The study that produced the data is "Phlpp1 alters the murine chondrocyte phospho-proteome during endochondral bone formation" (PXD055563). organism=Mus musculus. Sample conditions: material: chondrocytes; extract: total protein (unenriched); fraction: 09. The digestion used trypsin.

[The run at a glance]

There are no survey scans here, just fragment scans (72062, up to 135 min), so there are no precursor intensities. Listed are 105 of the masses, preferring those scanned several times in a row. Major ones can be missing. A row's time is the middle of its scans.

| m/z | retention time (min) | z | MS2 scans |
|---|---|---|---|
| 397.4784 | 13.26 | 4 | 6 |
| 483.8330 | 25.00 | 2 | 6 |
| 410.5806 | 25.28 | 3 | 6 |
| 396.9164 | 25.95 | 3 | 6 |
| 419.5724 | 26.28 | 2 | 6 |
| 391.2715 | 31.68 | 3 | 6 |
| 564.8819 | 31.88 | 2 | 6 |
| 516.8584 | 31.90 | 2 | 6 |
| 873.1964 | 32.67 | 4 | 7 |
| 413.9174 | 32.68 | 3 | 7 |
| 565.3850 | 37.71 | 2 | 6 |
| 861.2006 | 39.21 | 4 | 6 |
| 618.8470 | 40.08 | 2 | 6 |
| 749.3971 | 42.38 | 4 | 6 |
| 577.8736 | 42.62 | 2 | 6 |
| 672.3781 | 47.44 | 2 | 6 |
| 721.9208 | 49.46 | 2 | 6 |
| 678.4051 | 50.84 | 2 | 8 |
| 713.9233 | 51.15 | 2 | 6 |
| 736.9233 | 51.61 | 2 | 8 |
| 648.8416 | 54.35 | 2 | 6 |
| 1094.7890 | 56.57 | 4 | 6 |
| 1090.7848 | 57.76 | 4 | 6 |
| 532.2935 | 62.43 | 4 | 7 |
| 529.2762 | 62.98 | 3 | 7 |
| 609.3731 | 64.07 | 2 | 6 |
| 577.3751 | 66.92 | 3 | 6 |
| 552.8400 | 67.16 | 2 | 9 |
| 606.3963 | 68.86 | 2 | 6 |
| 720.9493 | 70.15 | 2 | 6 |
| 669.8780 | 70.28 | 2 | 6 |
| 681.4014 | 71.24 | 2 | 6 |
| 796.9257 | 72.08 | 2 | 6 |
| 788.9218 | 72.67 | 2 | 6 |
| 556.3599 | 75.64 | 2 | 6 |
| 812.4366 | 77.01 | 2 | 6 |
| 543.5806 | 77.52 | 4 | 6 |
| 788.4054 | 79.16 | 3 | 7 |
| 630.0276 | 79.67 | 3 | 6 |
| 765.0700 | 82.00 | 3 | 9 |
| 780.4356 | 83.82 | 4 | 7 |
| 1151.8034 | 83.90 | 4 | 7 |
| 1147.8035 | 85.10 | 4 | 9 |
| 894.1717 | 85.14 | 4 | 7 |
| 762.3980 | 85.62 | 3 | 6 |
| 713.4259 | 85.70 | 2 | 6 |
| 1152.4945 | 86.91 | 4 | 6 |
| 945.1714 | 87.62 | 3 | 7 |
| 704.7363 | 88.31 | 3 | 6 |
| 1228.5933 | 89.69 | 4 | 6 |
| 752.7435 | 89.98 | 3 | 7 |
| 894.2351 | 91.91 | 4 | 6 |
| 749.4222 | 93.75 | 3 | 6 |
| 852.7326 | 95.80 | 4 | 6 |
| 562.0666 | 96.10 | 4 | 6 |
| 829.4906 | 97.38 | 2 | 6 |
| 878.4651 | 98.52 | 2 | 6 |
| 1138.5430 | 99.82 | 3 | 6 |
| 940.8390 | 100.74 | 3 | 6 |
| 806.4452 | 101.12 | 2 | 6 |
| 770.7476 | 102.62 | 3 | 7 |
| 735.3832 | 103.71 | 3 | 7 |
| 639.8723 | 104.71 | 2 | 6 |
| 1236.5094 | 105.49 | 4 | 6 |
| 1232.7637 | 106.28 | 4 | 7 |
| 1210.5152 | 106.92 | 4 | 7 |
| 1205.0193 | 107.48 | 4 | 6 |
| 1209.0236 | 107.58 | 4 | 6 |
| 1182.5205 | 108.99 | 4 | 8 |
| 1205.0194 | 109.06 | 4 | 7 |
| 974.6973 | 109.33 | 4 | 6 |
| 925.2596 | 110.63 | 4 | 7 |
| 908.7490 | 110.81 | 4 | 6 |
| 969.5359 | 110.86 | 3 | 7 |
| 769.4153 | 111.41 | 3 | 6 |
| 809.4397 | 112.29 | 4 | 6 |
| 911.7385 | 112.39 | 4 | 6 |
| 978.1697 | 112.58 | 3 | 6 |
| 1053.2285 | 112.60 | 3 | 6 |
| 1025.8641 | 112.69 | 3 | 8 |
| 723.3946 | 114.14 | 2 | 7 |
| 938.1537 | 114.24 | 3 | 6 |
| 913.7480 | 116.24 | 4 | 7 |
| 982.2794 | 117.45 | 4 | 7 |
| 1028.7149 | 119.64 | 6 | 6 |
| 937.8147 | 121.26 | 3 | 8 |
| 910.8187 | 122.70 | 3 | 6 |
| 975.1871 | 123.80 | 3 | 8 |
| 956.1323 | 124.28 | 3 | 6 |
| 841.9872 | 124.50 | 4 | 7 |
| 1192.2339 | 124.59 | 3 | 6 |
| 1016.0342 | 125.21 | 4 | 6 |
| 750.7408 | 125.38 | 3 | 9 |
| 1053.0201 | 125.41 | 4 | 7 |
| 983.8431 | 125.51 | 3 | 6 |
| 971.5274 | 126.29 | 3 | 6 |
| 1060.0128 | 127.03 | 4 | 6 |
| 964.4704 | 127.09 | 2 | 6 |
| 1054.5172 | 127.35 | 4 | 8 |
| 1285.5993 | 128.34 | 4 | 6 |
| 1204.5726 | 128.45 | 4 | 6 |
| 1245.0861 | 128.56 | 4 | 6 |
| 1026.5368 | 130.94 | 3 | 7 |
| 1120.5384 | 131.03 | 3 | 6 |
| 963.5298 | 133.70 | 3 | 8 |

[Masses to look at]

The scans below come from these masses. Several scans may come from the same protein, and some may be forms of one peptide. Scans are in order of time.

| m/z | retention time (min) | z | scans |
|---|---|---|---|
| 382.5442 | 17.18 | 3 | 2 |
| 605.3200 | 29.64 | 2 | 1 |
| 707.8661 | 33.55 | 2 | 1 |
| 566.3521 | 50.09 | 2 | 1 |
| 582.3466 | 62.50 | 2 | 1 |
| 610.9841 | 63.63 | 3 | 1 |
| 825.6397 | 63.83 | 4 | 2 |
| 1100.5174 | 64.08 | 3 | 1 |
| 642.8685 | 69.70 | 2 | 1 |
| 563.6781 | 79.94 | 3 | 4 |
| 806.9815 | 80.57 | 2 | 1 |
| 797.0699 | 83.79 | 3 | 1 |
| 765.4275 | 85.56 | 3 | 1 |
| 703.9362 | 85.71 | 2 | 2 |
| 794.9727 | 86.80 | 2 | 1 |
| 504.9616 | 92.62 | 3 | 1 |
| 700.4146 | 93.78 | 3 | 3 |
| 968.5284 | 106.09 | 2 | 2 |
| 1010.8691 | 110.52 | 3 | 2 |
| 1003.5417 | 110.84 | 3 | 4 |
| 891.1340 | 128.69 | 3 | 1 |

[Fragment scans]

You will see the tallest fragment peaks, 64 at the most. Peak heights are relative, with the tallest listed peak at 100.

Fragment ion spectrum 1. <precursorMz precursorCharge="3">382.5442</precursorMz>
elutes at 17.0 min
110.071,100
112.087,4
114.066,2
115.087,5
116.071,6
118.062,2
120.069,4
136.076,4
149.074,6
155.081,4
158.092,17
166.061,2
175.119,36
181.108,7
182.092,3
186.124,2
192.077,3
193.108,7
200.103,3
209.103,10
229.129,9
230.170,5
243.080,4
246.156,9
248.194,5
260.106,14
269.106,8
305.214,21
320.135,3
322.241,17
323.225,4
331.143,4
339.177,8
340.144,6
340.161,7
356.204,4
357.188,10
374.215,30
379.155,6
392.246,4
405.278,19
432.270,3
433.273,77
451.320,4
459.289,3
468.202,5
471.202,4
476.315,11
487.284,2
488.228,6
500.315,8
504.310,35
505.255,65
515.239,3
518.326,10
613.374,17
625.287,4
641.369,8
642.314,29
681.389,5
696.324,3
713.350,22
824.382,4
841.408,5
Proposed sequence: (+304.21)-QAHMQAR
How sure: high, 99%
Labelled peaks: imm(H) at 110.071; imm(R-NH3) at 112.087; y1-NH3 at 158.092; y1 at 175.119; internal AH-CO at 181.108; internal QA at 200.103; internal AH at 209.103; y2-NH3 at 229.129; y2 at 246.156; internal MQ at 260.106; internal HM at 269.106; whole tag at 305.214; internal MQA at 331.143; internal AHM at 340.144; y3-H2O at 356.204; y3-NH3 at 357.188; y3 at 374.215; a1 at 405.278; b1 at 433.273; internal AHMQ at 468.202; a2 at 476.315; b2-NH3 at 487.284; y4-NH3 at 488.228; b2 at 504.310; y4 at 505.255; a3 at 613.374; y5-NH3 at 625.287; b3 at 641.369; y5 at 642.314; y6-NH3 at 696.324; y6 at 713.350

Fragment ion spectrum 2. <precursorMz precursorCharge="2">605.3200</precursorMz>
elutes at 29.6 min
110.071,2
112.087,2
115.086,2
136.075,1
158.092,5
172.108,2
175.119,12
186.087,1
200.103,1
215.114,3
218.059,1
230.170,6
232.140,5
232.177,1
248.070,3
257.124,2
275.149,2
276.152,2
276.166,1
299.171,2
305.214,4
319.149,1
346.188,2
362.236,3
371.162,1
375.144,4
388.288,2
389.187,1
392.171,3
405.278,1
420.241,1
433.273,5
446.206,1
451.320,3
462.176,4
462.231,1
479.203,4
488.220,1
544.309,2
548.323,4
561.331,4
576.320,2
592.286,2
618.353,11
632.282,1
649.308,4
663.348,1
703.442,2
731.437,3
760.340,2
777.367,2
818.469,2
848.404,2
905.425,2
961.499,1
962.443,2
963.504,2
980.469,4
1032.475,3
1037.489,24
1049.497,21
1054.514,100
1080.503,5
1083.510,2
Proposed sequence: (+304.21)-GAQGISC(+57.02)GR
How sure: high, 99%
Labelled peaks: imm(R-NH3) at 112.087; y1-NH3 at 158.092; y1 at 175.119; y2-NH3 at 215.114; y2 at 232.140; internal AQG at 257.124; internal QGI at 299.171; whole tag at 305.214; b1 at 362.236; y3-NH3 at 375.144; y7²⁺ at 389.187; y3 at 392.171; a2 at 405.278; b2 at 433.273; y4-NH3 at 462.176; y4 at 479.203; b3-NH3 at 544.309; b3 at 561.331; y5 at 592.286; b4 at 618.353; y6-NH3 at 632.282; y6 at 649.308; a5 at 703.442; b5 at 731.437; y7-NH3 at 760.340; y7 at 777.367; b6 at 818.469; y8 at 848.404

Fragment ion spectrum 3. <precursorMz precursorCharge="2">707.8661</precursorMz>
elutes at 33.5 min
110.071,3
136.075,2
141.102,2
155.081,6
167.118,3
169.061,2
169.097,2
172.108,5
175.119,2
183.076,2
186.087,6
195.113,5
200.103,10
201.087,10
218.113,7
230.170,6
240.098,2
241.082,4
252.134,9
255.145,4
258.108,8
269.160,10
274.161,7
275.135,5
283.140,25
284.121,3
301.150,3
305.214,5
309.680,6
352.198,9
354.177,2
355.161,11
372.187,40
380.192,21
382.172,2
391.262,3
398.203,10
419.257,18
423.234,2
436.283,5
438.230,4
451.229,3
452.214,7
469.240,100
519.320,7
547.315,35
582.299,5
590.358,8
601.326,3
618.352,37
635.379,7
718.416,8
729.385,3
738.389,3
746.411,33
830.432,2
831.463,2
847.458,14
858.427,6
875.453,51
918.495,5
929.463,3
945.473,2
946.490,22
Proposed sequence: (+304.21)-NQAQEAPPGQA
How sure: high, 99%
Labelled peaks: internal AP-CO at 141.102; internal PG at 155.081; internal PP-CO at 167.118; internal AP at 169.097; internal GQ at 186.087; internal PP at 195.113; y2-H2O at 200.103; y2-NH3 at 201.087; y2 at 218.113; internal PPG at 252.134; y3-NH3 at 258.108; y3 at 275.135; internal PGQ at 283.140; whole tag at 305.214; y4-H2O at 354.177; y4-NH3 at 355.161; y4 at 372.187; internal PPGQ at 380.192; a1 at 391.262; b1 at 419.257; y5-NH3 at 452.214; y5 at 469.240; a2 at 519.320; b2 at 547.315; a3 at 590.358; b3-NH3 at 601.326; b3 at 618.352; a4 at 718.416; b4-NH3 at 729.385; b4 at 746.411; a5 at 847.458; b5-NH3 at 858.427; b5 at 875.453; a6 at 918.495; b6-NH3 at 929.463; b6 at 946.490

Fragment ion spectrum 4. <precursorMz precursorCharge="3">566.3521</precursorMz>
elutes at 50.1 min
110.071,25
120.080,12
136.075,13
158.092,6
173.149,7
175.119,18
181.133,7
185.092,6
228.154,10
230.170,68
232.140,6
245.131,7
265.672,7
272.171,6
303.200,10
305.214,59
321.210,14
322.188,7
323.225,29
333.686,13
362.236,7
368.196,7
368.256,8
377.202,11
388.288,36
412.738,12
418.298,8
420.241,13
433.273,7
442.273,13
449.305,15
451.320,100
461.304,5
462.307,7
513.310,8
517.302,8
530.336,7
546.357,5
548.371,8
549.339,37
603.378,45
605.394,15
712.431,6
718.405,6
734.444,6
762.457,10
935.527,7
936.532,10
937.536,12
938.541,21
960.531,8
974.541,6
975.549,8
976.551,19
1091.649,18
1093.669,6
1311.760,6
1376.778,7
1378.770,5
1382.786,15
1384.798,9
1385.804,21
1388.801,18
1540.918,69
Proposed sequence: (+304.21)-K(+304.21)PEPDAK(+304.21)
How sure: very low, 30%
Alternatives: (+304.21)-IMNGIK(+304.21)ISGR [very low, 10%]
Labelled peaks, assuming the first: whole tag at 305.214; y1 at 451.320; y4 at 734.444; y6 at 960.531

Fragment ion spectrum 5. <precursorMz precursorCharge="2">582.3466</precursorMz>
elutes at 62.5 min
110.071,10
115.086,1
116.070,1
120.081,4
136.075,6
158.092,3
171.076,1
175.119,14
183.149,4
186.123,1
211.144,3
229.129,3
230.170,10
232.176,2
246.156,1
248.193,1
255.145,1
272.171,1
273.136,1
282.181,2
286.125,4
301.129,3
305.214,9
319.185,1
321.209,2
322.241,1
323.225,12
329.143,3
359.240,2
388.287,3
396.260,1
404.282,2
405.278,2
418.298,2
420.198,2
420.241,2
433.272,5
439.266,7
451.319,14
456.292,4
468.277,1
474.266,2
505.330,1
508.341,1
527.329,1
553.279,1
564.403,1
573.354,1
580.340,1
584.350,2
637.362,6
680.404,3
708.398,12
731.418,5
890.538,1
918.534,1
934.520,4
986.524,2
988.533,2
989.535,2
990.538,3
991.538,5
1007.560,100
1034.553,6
Proposed sequence: (+304.21)-QFGAPLAR
How sure: high, 99%
Labelled peaks: imm(F) at 120.081; y1-NH3 at 158.092; y1 at 175.119; y2-NH3 at 229.129; y2 at 246.156; internal APL at 282.181; whole tag at 305.214; y3 at 359.240; a1 at 405.278; b1 at 433.272; y4-NH3 at 439.266; y4 at 456.292; y5 at 527.329; b2 at 580.340; y6 at 584.350; b3 at 637.362; a4 at 680.404; b4 at 708.398; y7 at 731.418; a6 at 890.538; b6 at 918.534

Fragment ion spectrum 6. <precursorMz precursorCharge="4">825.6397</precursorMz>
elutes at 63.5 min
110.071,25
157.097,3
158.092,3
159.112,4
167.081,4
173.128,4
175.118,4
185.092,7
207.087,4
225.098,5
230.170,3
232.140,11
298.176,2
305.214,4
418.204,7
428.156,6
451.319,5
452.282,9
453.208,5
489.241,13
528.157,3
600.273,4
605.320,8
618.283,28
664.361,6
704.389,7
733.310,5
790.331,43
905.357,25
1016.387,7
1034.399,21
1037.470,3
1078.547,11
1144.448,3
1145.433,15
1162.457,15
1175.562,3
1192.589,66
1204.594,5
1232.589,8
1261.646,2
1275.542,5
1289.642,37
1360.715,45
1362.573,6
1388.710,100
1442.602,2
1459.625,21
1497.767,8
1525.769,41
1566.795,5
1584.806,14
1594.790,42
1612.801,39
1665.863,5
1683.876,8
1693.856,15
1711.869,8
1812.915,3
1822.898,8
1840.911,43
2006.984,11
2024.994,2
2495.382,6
Proposed sequence: (+304.21)-FPDREENPVHSVEPSIQEN(+0.98)GDEAGEGR
How sure: high, 99%
Labelled peaks: imm(H) at 110.071; internal PS-CO at 157.097; y1-NH3 at 158.092; internal PS-H2O at 167.081; y1 at 175.118; internal PS at 185.092; internal HS-H2O at 207.087; internal HS at 225.098; y2 at 232.140; internal PSI at 298.176; whole tag at 305.214; y4 at 418.204; b1 at 452.282; internal HSVE at 453.208; y5 at 489.241; y6-H2O at 600.273; y6 at 618.283; b3 at 664.361; y7 at 733.310; y8 at 790.331; y9 at 905.357; y10-H2O at 1016.387; y10 at 1034.399; b6 at 1078.547; y11-H2O at 1144.448; y11-NH3 at 1145.433; y11 at 1162.457; b7-NH3 at 1175.562; b7 at 1192.589; a8 at 1261.646; y12 at 1275.542; b8 at 1289.642; a9 at 1360.715; y13 at 1362.573; b9 at 1388.710; y14-NH3 at 1442.602; y14 at 1459.625; a10 at 1497.767; b10 at 1525.769; a11 at 1584.806; b11-H2O at 1594.790; b11 at 1612.801; a12 at 1683.876; b12-H2O at 1693.856; b12 at 1711.869; a13 at 1812.915; b13-H2O at 1822.898; b13 at 1840.911; b15-H2O at 2006.984; b15 at 2024.994

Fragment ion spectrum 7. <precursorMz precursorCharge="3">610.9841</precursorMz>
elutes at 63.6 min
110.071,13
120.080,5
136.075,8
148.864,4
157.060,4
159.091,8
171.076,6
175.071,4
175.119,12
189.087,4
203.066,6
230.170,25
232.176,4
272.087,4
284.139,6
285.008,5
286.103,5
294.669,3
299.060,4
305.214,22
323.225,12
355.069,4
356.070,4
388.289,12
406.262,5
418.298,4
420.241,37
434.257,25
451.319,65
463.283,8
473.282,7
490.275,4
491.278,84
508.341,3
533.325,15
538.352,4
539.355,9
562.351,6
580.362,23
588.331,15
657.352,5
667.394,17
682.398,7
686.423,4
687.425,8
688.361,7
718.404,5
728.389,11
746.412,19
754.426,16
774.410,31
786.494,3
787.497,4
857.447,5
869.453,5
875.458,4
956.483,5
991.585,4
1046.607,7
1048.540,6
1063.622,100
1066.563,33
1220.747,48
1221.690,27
Proposed sequence: (+304.21)-DAPWTSN(+0.98)SSEK(+304.21)
How sure: high, 99%
Labelled peaks: imm(W) at 159.091; whole tag at 305.214; b1 at 420.241; y1 at 451.319; a2 at 463.283; b2 at 491.278; y2-H2O at 562.351; y2 at 580.362; b3 at 588.331; y3 at 667.394; a4 at 746.412; y4 at 754.426; b4 at 774.410; b5-H2O at 857.447; y5 at 869.453; b5 at 875.458; y6 at 956.483

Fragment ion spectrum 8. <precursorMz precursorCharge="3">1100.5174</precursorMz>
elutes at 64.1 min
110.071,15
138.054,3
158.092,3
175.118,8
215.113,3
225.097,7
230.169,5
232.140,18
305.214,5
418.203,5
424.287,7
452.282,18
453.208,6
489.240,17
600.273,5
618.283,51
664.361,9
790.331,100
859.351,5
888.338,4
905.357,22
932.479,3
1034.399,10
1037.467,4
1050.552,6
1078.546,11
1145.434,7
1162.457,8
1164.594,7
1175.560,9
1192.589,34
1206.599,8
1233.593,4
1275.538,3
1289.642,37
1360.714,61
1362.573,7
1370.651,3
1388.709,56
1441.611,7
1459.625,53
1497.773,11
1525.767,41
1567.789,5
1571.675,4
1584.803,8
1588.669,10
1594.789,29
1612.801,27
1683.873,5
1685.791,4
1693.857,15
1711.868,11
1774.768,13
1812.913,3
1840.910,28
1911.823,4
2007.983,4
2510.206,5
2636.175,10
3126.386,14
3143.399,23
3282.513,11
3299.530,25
Same neutral mass as scan 6, at another charge. Shared peaks include that scan's y6, y8, y9, y10, y11, y12, y13 and y14.
Proposed sequence: (+304.21)-FPDREENPVHSVEPSIQEN(+0.98)GDEAGEGR
How sure: high, 99%
Labelled peaks: imm(H) at 110.071; y1-NH3 at 158.092; y1 at 175.118; y2-NH3 at 215.113; internal HS at 225.097; y2 at 232.140; whole tag at 305.214; y4 at 418.203; a1 at 424.287; b1 at 452.282; internal HSVE at 453.208; y5 at 489.240; y6-H2O at 600.273; y6 at 618.283; b3 at 664.361; y8 at 790.331; y9-NH3 at 888.338; y9 at 905.357; b5-NH3 at 932.479; y10 at 1034.399; a6 at 1050.552; b6 at 1078.546; y11-NH3 at 1145.434; y11 at 1162.457; a7 at 1164.594; b7-NH3 at 1175.560; b7 at 1192.589; y12 at 1275.538; b8 at 1289.642; a9 at 1360.714; y13 at 1362.573; b9 at 1388.709; y14-H2O at 1441.611; y14 at 1459.625; a10 at 1497.773; b10 at 1525.767; a11 at 1584.803; y15 at 1588.669; b11-H2O at 1594.789; b11 at 1612.801; a12 at 1683.873; b12-H2O at 1693.857; b12 at 1711.868; y17 at 1774.768; a13 at 1812.913; b13 at 1840.910; y18 at 1911.823; b15-NH3 at 2007.983; b19 at 2510.206; y24 at 2636.175; p at 3299.530

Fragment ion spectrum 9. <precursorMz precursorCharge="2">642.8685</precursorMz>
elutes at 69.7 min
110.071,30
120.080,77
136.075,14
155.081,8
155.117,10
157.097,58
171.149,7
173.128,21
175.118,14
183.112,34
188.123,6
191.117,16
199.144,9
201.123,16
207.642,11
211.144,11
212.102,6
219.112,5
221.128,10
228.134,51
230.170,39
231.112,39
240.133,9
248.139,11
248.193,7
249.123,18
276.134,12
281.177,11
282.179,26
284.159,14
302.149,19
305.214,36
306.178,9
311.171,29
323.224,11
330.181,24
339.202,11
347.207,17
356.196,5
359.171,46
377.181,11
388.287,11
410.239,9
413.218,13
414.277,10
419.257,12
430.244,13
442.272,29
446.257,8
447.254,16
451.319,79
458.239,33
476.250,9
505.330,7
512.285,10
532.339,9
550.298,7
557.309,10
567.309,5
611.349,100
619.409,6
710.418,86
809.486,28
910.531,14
Proposed sequence: VGAFTVVC(+57.02)K(+304.21)
How sure: high, 99%
Labelled peaks: imm(F) at 120.080; b2 at 157.097; internal VV-CO at 171.149; internal TV-CO at 173.128; internal TV-H2O at 183.112; internal AF-CO at 191.117; internal VV at 199.144; internal TV at 201.123; internal AF at 219.112; internal FT-CO at 221.128; b3 at 228.134; internal FT-H2O at 231.112; internal FT at 249.123; internal GAF at 276.134; whole tag at 305.214; internal GAFT at 377.181; y5-NH3²⁺ at 447.254; y1 at 451.319; b5-H2O at 458.239; b5 at 476.250; b6-H2O at 557.309; y2 at 611.349; y3 at 710.418; y4 at 809.486; y5 at 910.531

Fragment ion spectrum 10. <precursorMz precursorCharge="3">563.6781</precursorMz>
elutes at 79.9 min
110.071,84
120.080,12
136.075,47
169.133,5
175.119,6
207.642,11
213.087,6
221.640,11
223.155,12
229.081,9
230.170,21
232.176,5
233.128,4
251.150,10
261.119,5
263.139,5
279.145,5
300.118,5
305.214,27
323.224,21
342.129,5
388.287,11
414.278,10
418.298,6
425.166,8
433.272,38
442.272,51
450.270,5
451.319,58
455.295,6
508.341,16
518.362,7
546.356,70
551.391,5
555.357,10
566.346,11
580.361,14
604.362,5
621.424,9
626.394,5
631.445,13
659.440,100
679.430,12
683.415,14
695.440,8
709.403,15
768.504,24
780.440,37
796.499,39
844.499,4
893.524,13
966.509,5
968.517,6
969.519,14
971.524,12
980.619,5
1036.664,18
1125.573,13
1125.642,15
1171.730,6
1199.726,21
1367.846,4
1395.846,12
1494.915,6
Proposed sequence: (+304.21)-QLLHLAEEK(+304.21)
How sure: high, 99%
Labelled peaks: imm(H) at 110.071; internal LH-CO at 223.155; internal LH at 251.150; whole tag at 305.214; b1 at 433.272; y1 at 451.319; b5²⁺ at 455.295; a2 at 518.362; b2 at 546.356; y2 at 580.361; a3 at 631.445; b3 at 659.440; y3 at 709.403; a4 at 768.504; y4 at 780.440; b4 at 796.499; y5 at 893.524; b6 at 980.619

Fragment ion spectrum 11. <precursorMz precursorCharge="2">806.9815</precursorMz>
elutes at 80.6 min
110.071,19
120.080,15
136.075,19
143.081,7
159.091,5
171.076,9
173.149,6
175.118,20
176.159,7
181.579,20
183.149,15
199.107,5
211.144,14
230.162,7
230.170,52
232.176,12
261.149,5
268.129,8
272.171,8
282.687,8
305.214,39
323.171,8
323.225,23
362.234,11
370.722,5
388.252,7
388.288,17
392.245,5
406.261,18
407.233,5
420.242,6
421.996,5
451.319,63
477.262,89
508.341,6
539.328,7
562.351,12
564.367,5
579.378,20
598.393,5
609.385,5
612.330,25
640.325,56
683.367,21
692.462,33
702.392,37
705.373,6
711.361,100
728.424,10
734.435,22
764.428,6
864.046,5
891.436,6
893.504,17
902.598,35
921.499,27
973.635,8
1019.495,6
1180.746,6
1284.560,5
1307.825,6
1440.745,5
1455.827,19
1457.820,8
Proposed sequence: (+304.21)-GDYAPILQK(+304.21)
How sure: low, 50%
Alternatives: (+304.21)-GDYAPIIQK(+304.21) [low, 50%]
Labelled peaks, assuming the first: imm(Y) at 136.075; internal PI-CO at 183.149; internal PI at 211.144; whole tag at 305.214; b1 at 362.234; y1 at 451.319; b2 at 477.262; y2-NH3 at 562.351; y2 at 579.378; a3 at 612.330; b3 at 640.325; a4 at 683.367; y3 at 692.462; b4 at 711.361; a6 at 893.504; y5 at 902.598; b6 at 921.499; y6 at 973.635

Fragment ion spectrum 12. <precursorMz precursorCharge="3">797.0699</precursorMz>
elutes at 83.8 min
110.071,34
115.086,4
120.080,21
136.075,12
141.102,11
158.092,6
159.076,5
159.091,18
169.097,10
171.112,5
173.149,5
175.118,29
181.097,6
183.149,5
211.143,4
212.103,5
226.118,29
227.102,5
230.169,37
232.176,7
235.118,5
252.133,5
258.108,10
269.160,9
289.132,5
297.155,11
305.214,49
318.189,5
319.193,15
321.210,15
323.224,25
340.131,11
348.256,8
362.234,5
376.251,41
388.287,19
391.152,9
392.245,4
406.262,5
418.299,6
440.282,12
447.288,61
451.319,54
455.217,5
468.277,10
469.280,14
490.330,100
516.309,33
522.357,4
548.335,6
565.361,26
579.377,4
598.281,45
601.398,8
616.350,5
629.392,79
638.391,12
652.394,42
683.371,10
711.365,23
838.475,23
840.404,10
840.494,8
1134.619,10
Proposed sequence: (+304.21)-AAC(+47.98)LESAQEPAGAWSNK(+304.21)
How sure: fairly high, 90%
Labelled peaks: imm(W) at 159.091; internal PAG at 226.118; internal PAGA at 297.155; whole tag at 305.214; y3-NH3²⁺ at 318.189; a1 at 348.256; b1 at 376.251; b2 at 447.288; y1 at 451.319; y2-NH3 at 548.335; y2 at 565.361; b3 at 598.281; y3 at 652.394; a4 at 683.371; b4 at 711.365; y4 at 838.475; b5 at 840.404; y8 at 1134.619

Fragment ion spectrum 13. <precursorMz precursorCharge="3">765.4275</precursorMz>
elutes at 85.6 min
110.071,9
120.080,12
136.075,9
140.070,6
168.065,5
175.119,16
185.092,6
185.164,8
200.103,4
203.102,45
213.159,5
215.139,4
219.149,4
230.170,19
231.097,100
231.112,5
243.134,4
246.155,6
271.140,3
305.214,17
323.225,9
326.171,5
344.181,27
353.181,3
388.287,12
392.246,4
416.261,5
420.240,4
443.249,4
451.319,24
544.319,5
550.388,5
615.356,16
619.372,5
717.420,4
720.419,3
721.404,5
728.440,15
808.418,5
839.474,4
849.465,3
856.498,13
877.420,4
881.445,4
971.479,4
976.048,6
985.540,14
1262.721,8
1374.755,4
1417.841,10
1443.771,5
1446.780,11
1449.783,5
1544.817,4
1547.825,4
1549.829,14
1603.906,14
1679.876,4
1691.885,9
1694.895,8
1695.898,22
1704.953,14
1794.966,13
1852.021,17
Proposed sequence: TEIVFTGEK(+304.21)EQLAQAVAR
How sure: high, 99%
Labelled peaks: imm(F) at 120.080; y1 at 175.119; internal IV-CO at 185.164; internal AQ at 200.103; a2 at 203.102; internal IV at 213.159; internal EI-CO at 215.139; b2 at 231.097; internal EI at 243.134; y2 at 246.155; internal AQA at 271.140; whole tag at 305.214; b3-H2O at 326.171; b3 at 344.181; y4 at 416.261; y8-NH3²⁺ at 420.240; b4 at 443.249; y5 at 544.319; y6 at 615.356; internal GEK(+304.21) at 619.372; internal TGEK(+304.21) at 720.419; y7 at 728.440; y8-NH3 at 839.474; y8 at 856.498; b8 at 877.420; y15²⁺ at 976.048; y9 at 985.540; y10 at 1417.841; y12 at 1603.906; y13 at 1704.953; y14 at 1852.021

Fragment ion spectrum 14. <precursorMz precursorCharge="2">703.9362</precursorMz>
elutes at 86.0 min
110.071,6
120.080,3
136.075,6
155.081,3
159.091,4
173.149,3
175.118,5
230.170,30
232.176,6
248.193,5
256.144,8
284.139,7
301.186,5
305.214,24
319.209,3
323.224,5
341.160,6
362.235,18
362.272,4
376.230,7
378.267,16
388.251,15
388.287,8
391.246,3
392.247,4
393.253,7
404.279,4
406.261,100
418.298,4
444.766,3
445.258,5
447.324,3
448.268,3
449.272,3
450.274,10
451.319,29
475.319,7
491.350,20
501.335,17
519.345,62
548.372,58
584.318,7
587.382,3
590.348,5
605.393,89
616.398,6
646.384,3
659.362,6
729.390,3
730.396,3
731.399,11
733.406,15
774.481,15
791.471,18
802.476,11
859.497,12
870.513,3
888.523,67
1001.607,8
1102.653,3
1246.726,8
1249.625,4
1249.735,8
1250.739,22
Proposed sequence: (+304.21)-TLPWGPK(+304.21)
How sure: high, 99%
Labelled peaks: internal GP at 155.081; imm(W) at 159.091; internal PW-CO at 256.144; internal PW at 284.139; whole tag at 305.214; internal PWG at 341.160; a1 at 378.267; b1 at 406.261; y5²⁺ at 444.766; y1 at 451.319; a2 at 491.350; b2-H2O at 501.335; b2 at 519.345; y2 at 548.372; y3-H2O at 587.382; y3 at 605.393; b3 at 616.398; a4 at 774.481; y4 at 791.471; b4 at 802.476; b5 at 859.497; y5 at 888.523; y6 at 1001.607

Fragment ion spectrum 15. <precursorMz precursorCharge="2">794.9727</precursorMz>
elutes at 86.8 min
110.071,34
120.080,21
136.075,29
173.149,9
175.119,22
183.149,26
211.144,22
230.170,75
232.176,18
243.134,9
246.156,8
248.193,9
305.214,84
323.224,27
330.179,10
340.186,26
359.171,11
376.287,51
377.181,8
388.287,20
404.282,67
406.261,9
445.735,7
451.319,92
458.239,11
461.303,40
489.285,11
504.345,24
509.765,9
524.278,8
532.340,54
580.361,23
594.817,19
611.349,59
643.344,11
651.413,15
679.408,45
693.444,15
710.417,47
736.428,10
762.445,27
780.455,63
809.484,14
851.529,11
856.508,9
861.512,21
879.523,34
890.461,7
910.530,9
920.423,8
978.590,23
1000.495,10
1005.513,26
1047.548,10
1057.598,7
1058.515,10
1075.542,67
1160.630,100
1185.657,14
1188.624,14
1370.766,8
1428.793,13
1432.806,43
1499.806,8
Relative to scan 9, the neutral mass is about 304.21 Da heavier. Recurring here: that scan's y1, y2, y3, y4 and y5. Moved by the same mass: that scan's b2 to 461.303, b3 to 532.340, b5 to 780.455.
Proposed sequence: (+304.21)-VGAFTVVC(+57.02)K(+304.21)
How sure: high, 99%
Labelled peaks: imm(F) at 120.080; whole tag at 305.214; internal VVC(+57.02) at 359.171; a1 at 376.287; internal GAFT at 377.181; b1 at 404.282; y1 at 451.319; b2 at 461.303; a3 at 504.345; b3 at 532.340; y2 at 611.349; a4 at 651.413; b4 at 679.408; y3 at 710.417; b5-H2O at 762.445; b5 at 780.455; y4 at 809.484; a6 at 851.529; b6-H2O at 861.512; b6 at 879.523; y5 at 910.530; b7 at 978.590; y6 at 1057.598; y8 at 1185.657
Probably co-isolated: (+304.21)-GRNEEQGIPLEYLEK(+304.21) [z=3] - y2 at 580.361; y3 at 693.444; y4 at 856.508; b5 at 890.461; b7 at 1075.542; b8 at 1188.624

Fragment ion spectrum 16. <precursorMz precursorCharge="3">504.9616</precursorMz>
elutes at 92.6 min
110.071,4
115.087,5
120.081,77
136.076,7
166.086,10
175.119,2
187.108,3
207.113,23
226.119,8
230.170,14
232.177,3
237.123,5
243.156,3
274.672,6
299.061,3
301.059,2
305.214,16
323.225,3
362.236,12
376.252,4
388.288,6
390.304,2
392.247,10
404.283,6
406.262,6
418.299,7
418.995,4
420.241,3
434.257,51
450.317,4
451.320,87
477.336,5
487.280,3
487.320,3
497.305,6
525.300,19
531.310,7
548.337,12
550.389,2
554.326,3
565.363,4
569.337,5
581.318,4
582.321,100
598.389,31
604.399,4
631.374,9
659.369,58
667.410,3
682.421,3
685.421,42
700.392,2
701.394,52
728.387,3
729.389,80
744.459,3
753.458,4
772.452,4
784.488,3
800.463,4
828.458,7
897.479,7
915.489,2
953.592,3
Proposed sequence: (+304.21)-GYGFVSFK(+304.21)
How sure: high, 99%
Labelled peaks: imm(F) at 120.081; imm(Y) at 136.076; internal VS at 187.108; whole tag at 305.214; b1 at 362.236; y1 at 451.320; a2 at 497.305; b2 at 525.300; a3 at 554.326; b3 at 582.321; y2 at 598.389; y3-H2O at 667.410; y3 at 685.421; a4 at 701.394; b4 at 729.389; y4 at 784.488; a5 at 800.463; b5 at 828.458; b6-H2O at 897.479; b6 at 915.489

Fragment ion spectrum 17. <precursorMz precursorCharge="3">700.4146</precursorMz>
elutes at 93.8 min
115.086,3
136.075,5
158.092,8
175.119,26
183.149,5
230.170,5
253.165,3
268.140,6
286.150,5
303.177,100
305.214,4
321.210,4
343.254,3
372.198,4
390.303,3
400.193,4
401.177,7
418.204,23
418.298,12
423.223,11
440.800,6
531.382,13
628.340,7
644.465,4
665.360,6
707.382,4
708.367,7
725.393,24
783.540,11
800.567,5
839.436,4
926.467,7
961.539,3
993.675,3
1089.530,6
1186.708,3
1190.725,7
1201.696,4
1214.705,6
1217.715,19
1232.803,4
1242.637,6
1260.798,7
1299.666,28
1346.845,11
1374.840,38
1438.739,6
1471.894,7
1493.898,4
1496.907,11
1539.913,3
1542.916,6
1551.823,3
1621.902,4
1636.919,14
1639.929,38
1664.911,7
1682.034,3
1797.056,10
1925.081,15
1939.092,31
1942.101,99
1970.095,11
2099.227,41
Proposed sequence: (+304.21)-ILIRPLYSNPPLN(+0.98)GAR
How sure: high, 99%
Labelled peaks: imm(Y) at 136.075; y1-NH3 at 158.092; y1 at 175.119; y3-NH3 at 286.150; y3 at 303.177; whole tag at 305.214; a1 at 390.303; y4-H2O at 400.193; y4-NH3 at 401.177; y4 at 418.204; b1 at 418.298; internal PPLN(+0.98) at 423.223; b5-NH3²⁺ at 440.800; b2 at 531.382; y6 at 628.340; b3 at 644.465; y7-NH3 at 708.367; y7 at 725.393; b4-NH3 at 783.540; b4 at 800.567; y8 at 839.436; y9 at 926.467; b6-NH3 at 993.675; y10 at 1089.530; a8 at 1232.803; b8 at 1260.798; y12 at 1299.666; a9 at 1346.845; b9 at 1374.840; y13-NH3 at 1438.739; b10 at 1471.894; y14-NH3 at 1551.823; y15-NH3 at 1664.911; b12 at 1682.034; b13 at 1797.056; p at 2099.227

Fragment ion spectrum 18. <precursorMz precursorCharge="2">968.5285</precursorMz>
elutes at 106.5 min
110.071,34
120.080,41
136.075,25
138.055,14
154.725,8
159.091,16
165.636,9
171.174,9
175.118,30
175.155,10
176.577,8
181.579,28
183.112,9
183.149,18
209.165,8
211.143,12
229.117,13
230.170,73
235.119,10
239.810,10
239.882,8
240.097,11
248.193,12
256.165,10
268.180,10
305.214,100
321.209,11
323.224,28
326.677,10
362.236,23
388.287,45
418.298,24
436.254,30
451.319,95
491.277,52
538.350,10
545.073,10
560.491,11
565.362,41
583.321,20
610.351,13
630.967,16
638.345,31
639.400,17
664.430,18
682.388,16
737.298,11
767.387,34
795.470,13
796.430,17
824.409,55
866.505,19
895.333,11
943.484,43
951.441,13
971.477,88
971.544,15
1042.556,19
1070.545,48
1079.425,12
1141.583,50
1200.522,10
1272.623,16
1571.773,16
Proposed sequence: (+304.21)-GEFEGFVAMVNK(+304.21)
How sure: high, 99%
Labelled peaks: imm(F) at 120.080; whole tag at 305.214; b1 at 362.236; y1 at 451.319; b2 at 491.277; y2 at 565.362; a3 at 610.351; b3 at 638.345; y3 at 664.430; b4 at 767.387; y4 at 795.470; b5 at 824.409; y5 at 866.505; a6 at 943.484; b6 at 971.477; a7 at 1042.556; b7 at 1070.545; b8 at 1141.583; b9 at 1272.623

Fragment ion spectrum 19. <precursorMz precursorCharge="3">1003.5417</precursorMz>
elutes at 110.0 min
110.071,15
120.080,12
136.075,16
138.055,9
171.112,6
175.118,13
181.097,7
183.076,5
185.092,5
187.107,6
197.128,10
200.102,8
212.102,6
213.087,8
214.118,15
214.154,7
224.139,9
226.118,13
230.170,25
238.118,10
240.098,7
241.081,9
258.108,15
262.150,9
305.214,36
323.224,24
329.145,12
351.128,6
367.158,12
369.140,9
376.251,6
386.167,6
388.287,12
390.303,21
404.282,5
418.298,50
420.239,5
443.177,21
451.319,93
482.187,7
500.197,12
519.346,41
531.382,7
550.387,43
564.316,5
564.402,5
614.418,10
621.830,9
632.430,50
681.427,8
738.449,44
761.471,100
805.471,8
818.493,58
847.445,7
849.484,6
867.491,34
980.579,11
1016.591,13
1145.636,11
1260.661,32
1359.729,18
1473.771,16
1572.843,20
Proposed sequence: (+304.21)-ITLEGPTEDVNVAQEQIEGMVK(+304.21)
How sure: high, 99%
Labelled peaks: internal VA at 171.112; internal AQ at 200.102; internal VN at 214.118; internal QE-H2O at 240.098; internal QE at 258.108; whole tag at 305.214; internal DVN at 329.145; internal QEQ at 386.167; a1 at 390.303; b1 at 418.298; internal PTED at 443.177; y1 at 451.319; b2 at 519.346; y2 at 550.387; b3-H2O at 614.418; b3 at 632.430; y3 at 681.427; y4 at 738.449; b4 at 761.471; b5 at 818.493; y5-H2O at 849.484; y5 at 867.491; y6 at 980.579; b7 at 1016.591; b8 at 1145.636; b9 at 1260.661; b10 at 1359.729; b11 at 1473.771; b12 at 1572.843

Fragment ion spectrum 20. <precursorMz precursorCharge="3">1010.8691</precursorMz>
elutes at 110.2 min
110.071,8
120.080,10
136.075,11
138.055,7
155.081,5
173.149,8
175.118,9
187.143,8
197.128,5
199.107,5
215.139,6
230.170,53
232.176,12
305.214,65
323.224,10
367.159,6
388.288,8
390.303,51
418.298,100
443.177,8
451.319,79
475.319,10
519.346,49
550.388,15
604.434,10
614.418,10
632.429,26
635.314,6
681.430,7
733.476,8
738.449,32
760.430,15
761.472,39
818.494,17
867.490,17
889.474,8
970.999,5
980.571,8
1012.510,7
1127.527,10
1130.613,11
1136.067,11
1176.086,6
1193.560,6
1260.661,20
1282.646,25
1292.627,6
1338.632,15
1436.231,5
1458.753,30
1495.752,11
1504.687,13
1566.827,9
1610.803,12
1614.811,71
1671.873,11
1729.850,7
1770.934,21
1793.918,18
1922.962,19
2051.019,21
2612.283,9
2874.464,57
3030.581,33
Against scan 19, this peptide measures about 21.98 Da heavier. Recurring here: that scan's b5, b9, y1, y2, y3, y4, y5 and y6.
Proposed sequence: (+304.21)-ITLEGPTEDVNVAQEQIEGMVK(+304.21) with a sodium ion in place of a proton (+21.982 Da) (unlocalised)
How sure: fairly high, 90%
Labelled peaks: internal GP at 155.081; internal TL-CO at 187.143; internal TL-H2O at 197.128; internal PT at 199.107; internal TL at 215.139; whole tag at 305.214; a1 at 390.303; b1 at 418.298; internal PTED at 443.177; y1 at 451.319; b2 at 519.346; y2 at 550.388; a3 at 604.434; b3-H2O at 614.418; b3 at 632.429; y3 at 681.430; a4 at 733.476; y4 at 738.449; b4 at 761.472; b5 at 818.494; y5 at 867.490; y6 at 980.571; b9 at 1260.661; y10 at 1458.753; y12 at 1671.873; y13 at 1770.934; b15 at 1922.962; b16 at 2051.019; p at 3030.581

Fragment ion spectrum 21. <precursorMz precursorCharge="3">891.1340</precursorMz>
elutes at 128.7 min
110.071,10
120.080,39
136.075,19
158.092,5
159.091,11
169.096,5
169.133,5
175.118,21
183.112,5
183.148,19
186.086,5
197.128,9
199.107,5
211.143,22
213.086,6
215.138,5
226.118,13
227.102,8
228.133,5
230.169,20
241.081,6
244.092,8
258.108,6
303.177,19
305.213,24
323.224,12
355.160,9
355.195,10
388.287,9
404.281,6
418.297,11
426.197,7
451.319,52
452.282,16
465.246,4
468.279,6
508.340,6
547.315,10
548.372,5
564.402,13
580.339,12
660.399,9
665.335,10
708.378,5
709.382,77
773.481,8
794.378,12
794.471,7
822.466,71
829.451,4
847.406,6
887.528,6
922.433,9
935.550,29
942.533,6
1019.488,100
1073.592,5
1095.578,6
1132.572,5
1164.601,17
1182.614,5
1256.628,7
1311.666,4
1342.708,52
Proposed sequence: (+304.21)-FQEILC(+57.02)SFPLIPQEAFQSGR
How sure: high, 99%
Labelled peaks: imm(F) at 120.080; y1-NH3 at 158.092; y1 at 175.118; internal PL-CO at 183.148; internal PL at 211.143; internal PQ at 226.118; internal QE at 258.108; whole tag at 305.213; internal PQE at 355.160; internal PQEA at 426.197; b1 at 452.282; b2 at 580.339; y6 at 665.335; b3 at 709.382; y7 at 794.378; a4 at 794.471; b4 at 822.466; y8 at 922.433; b5 at 935.550; y9 at 1019.488; b6 at 1095.578; y10 at 1132.572; b7-H2O at 1164.601; b7 at 1182.614; b8-H2O at 1311.666; y12 at 1342.708

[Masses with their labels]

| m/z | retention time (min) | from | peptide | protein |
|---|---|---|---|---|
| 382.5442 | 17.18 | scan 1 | (+304.21)-QAHMQAR | Dpp3 |
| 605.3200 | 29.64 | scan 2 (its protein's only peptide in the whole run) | (+304.21)-GAQGISC(+57.02)GR | Edc3 (rests on one peptide) |
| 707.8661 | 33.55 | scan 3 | (+304.21)-NQAQEAPPGQA | Dpp3 |
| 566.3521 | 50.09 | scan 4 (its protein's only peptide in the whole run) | (+304.21)-K(+304.21)PEPDAK(+304.21) (only a guess) | Spty2d1, if the peptide is right (rests on one peptide) |
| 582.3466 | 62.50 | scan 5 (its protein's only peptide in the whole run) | (+304.21)-QFGAPLAR | Acad8 (rests on one peptide) |
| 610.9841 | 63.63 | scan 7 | (+304.21)-DAPWTSN(+0.98)SSEK(+304.21) | Hdlbp |
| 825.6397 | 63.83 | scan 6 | (+304.21)-FPDREENPVHSVEPSIQEN(+0.98)GDEAGEGR | Hdlbp |
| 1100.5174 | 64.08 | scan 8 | (+304.21)-FPDREENPVHSVEPSIQEN(+0.98)GDEAGEGR | Hdlbp |
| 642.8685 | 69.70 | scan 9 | VGAFTVVC(+57.02)K(+304.21) | Got2 |
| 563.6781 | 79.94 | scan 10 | (+304.21)-QLLHLAEEK(+304.21) | Hdlbp |
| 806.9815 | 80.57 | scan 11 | (+304.21)-GDYAPILQK(+304.21) (I or L uncertain) | Dpp3 |
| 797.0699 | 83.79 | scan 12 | (+304.21)-AAC(+47.98)LESAQEPAGAWSNK(+304.21) | Hdlbp |
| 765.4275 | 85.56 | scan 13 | TEIVFTGEK(+304.21)EQLAQAVAR | Hdlbp |
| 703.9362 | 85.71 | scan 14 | (+304.21)-TLPWGPK(+304.21) | Hdlbp |
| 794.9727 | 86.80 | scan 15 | (+304.21)-VGAFTVVC(+57.02)K(+304.21) | Got2 |
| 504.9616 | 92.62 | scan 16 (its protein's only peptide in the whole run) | (+304.21)-GYGFVSFK(+304.21) | Rbm42 (rests on one peptide) |
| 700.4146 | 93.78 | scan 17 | (+304.21)-ILIRPLYSNPPLN(+0.98)GAR | Got2 |
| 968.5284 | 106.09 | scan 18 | (+304.21)-GEFEGFVAMVNK(+304.21) | Dpp3 |
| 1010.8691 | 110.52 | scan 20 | (+304.21)-ITLEGPTEDVNVAQEQIEGMVK(+304.21) with a sodium ion in place of a proton (+21.982 Da); the site is not settled | Hdlbp |
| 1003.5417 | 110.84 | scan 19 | (+304.21)-ITLEGPTEDVNVAQEQIEGMVK(+304.21) | Hdlbp |
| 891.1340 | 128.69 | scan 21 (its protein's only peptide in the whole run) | (+304.21)-FQEILC(+57.02)SFPLIPQEAFQSGR | Cmtr2 (rests on one peptide) |

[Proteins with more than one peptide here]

- Scans 1, 3, 11 and 18: 4 peptides of Dipeptidyl peptidase 3 (Dpp3, Q99KK7). These scans cover residues 249-257, 326-337, 566-572 and 728-738 of its 738 residues.
- Scans 6, 7, 8, 10, 12, 13, 14, 19 and 20: 7 peptides of Vigilin (Hdlbp, Q8VDJ3). These scans cover residues 51-67, 266-283, 408-429, 715-723, 909-935, 1230-1240 and 1261-1267 of its 1268 residues.
- Scans 9, 15 and 17: 2 peptides of Aspartate aminotransferase, mitochondrial (Got2, P05202). These scans cover residues 288-296 and 310-325 of its 430 residues.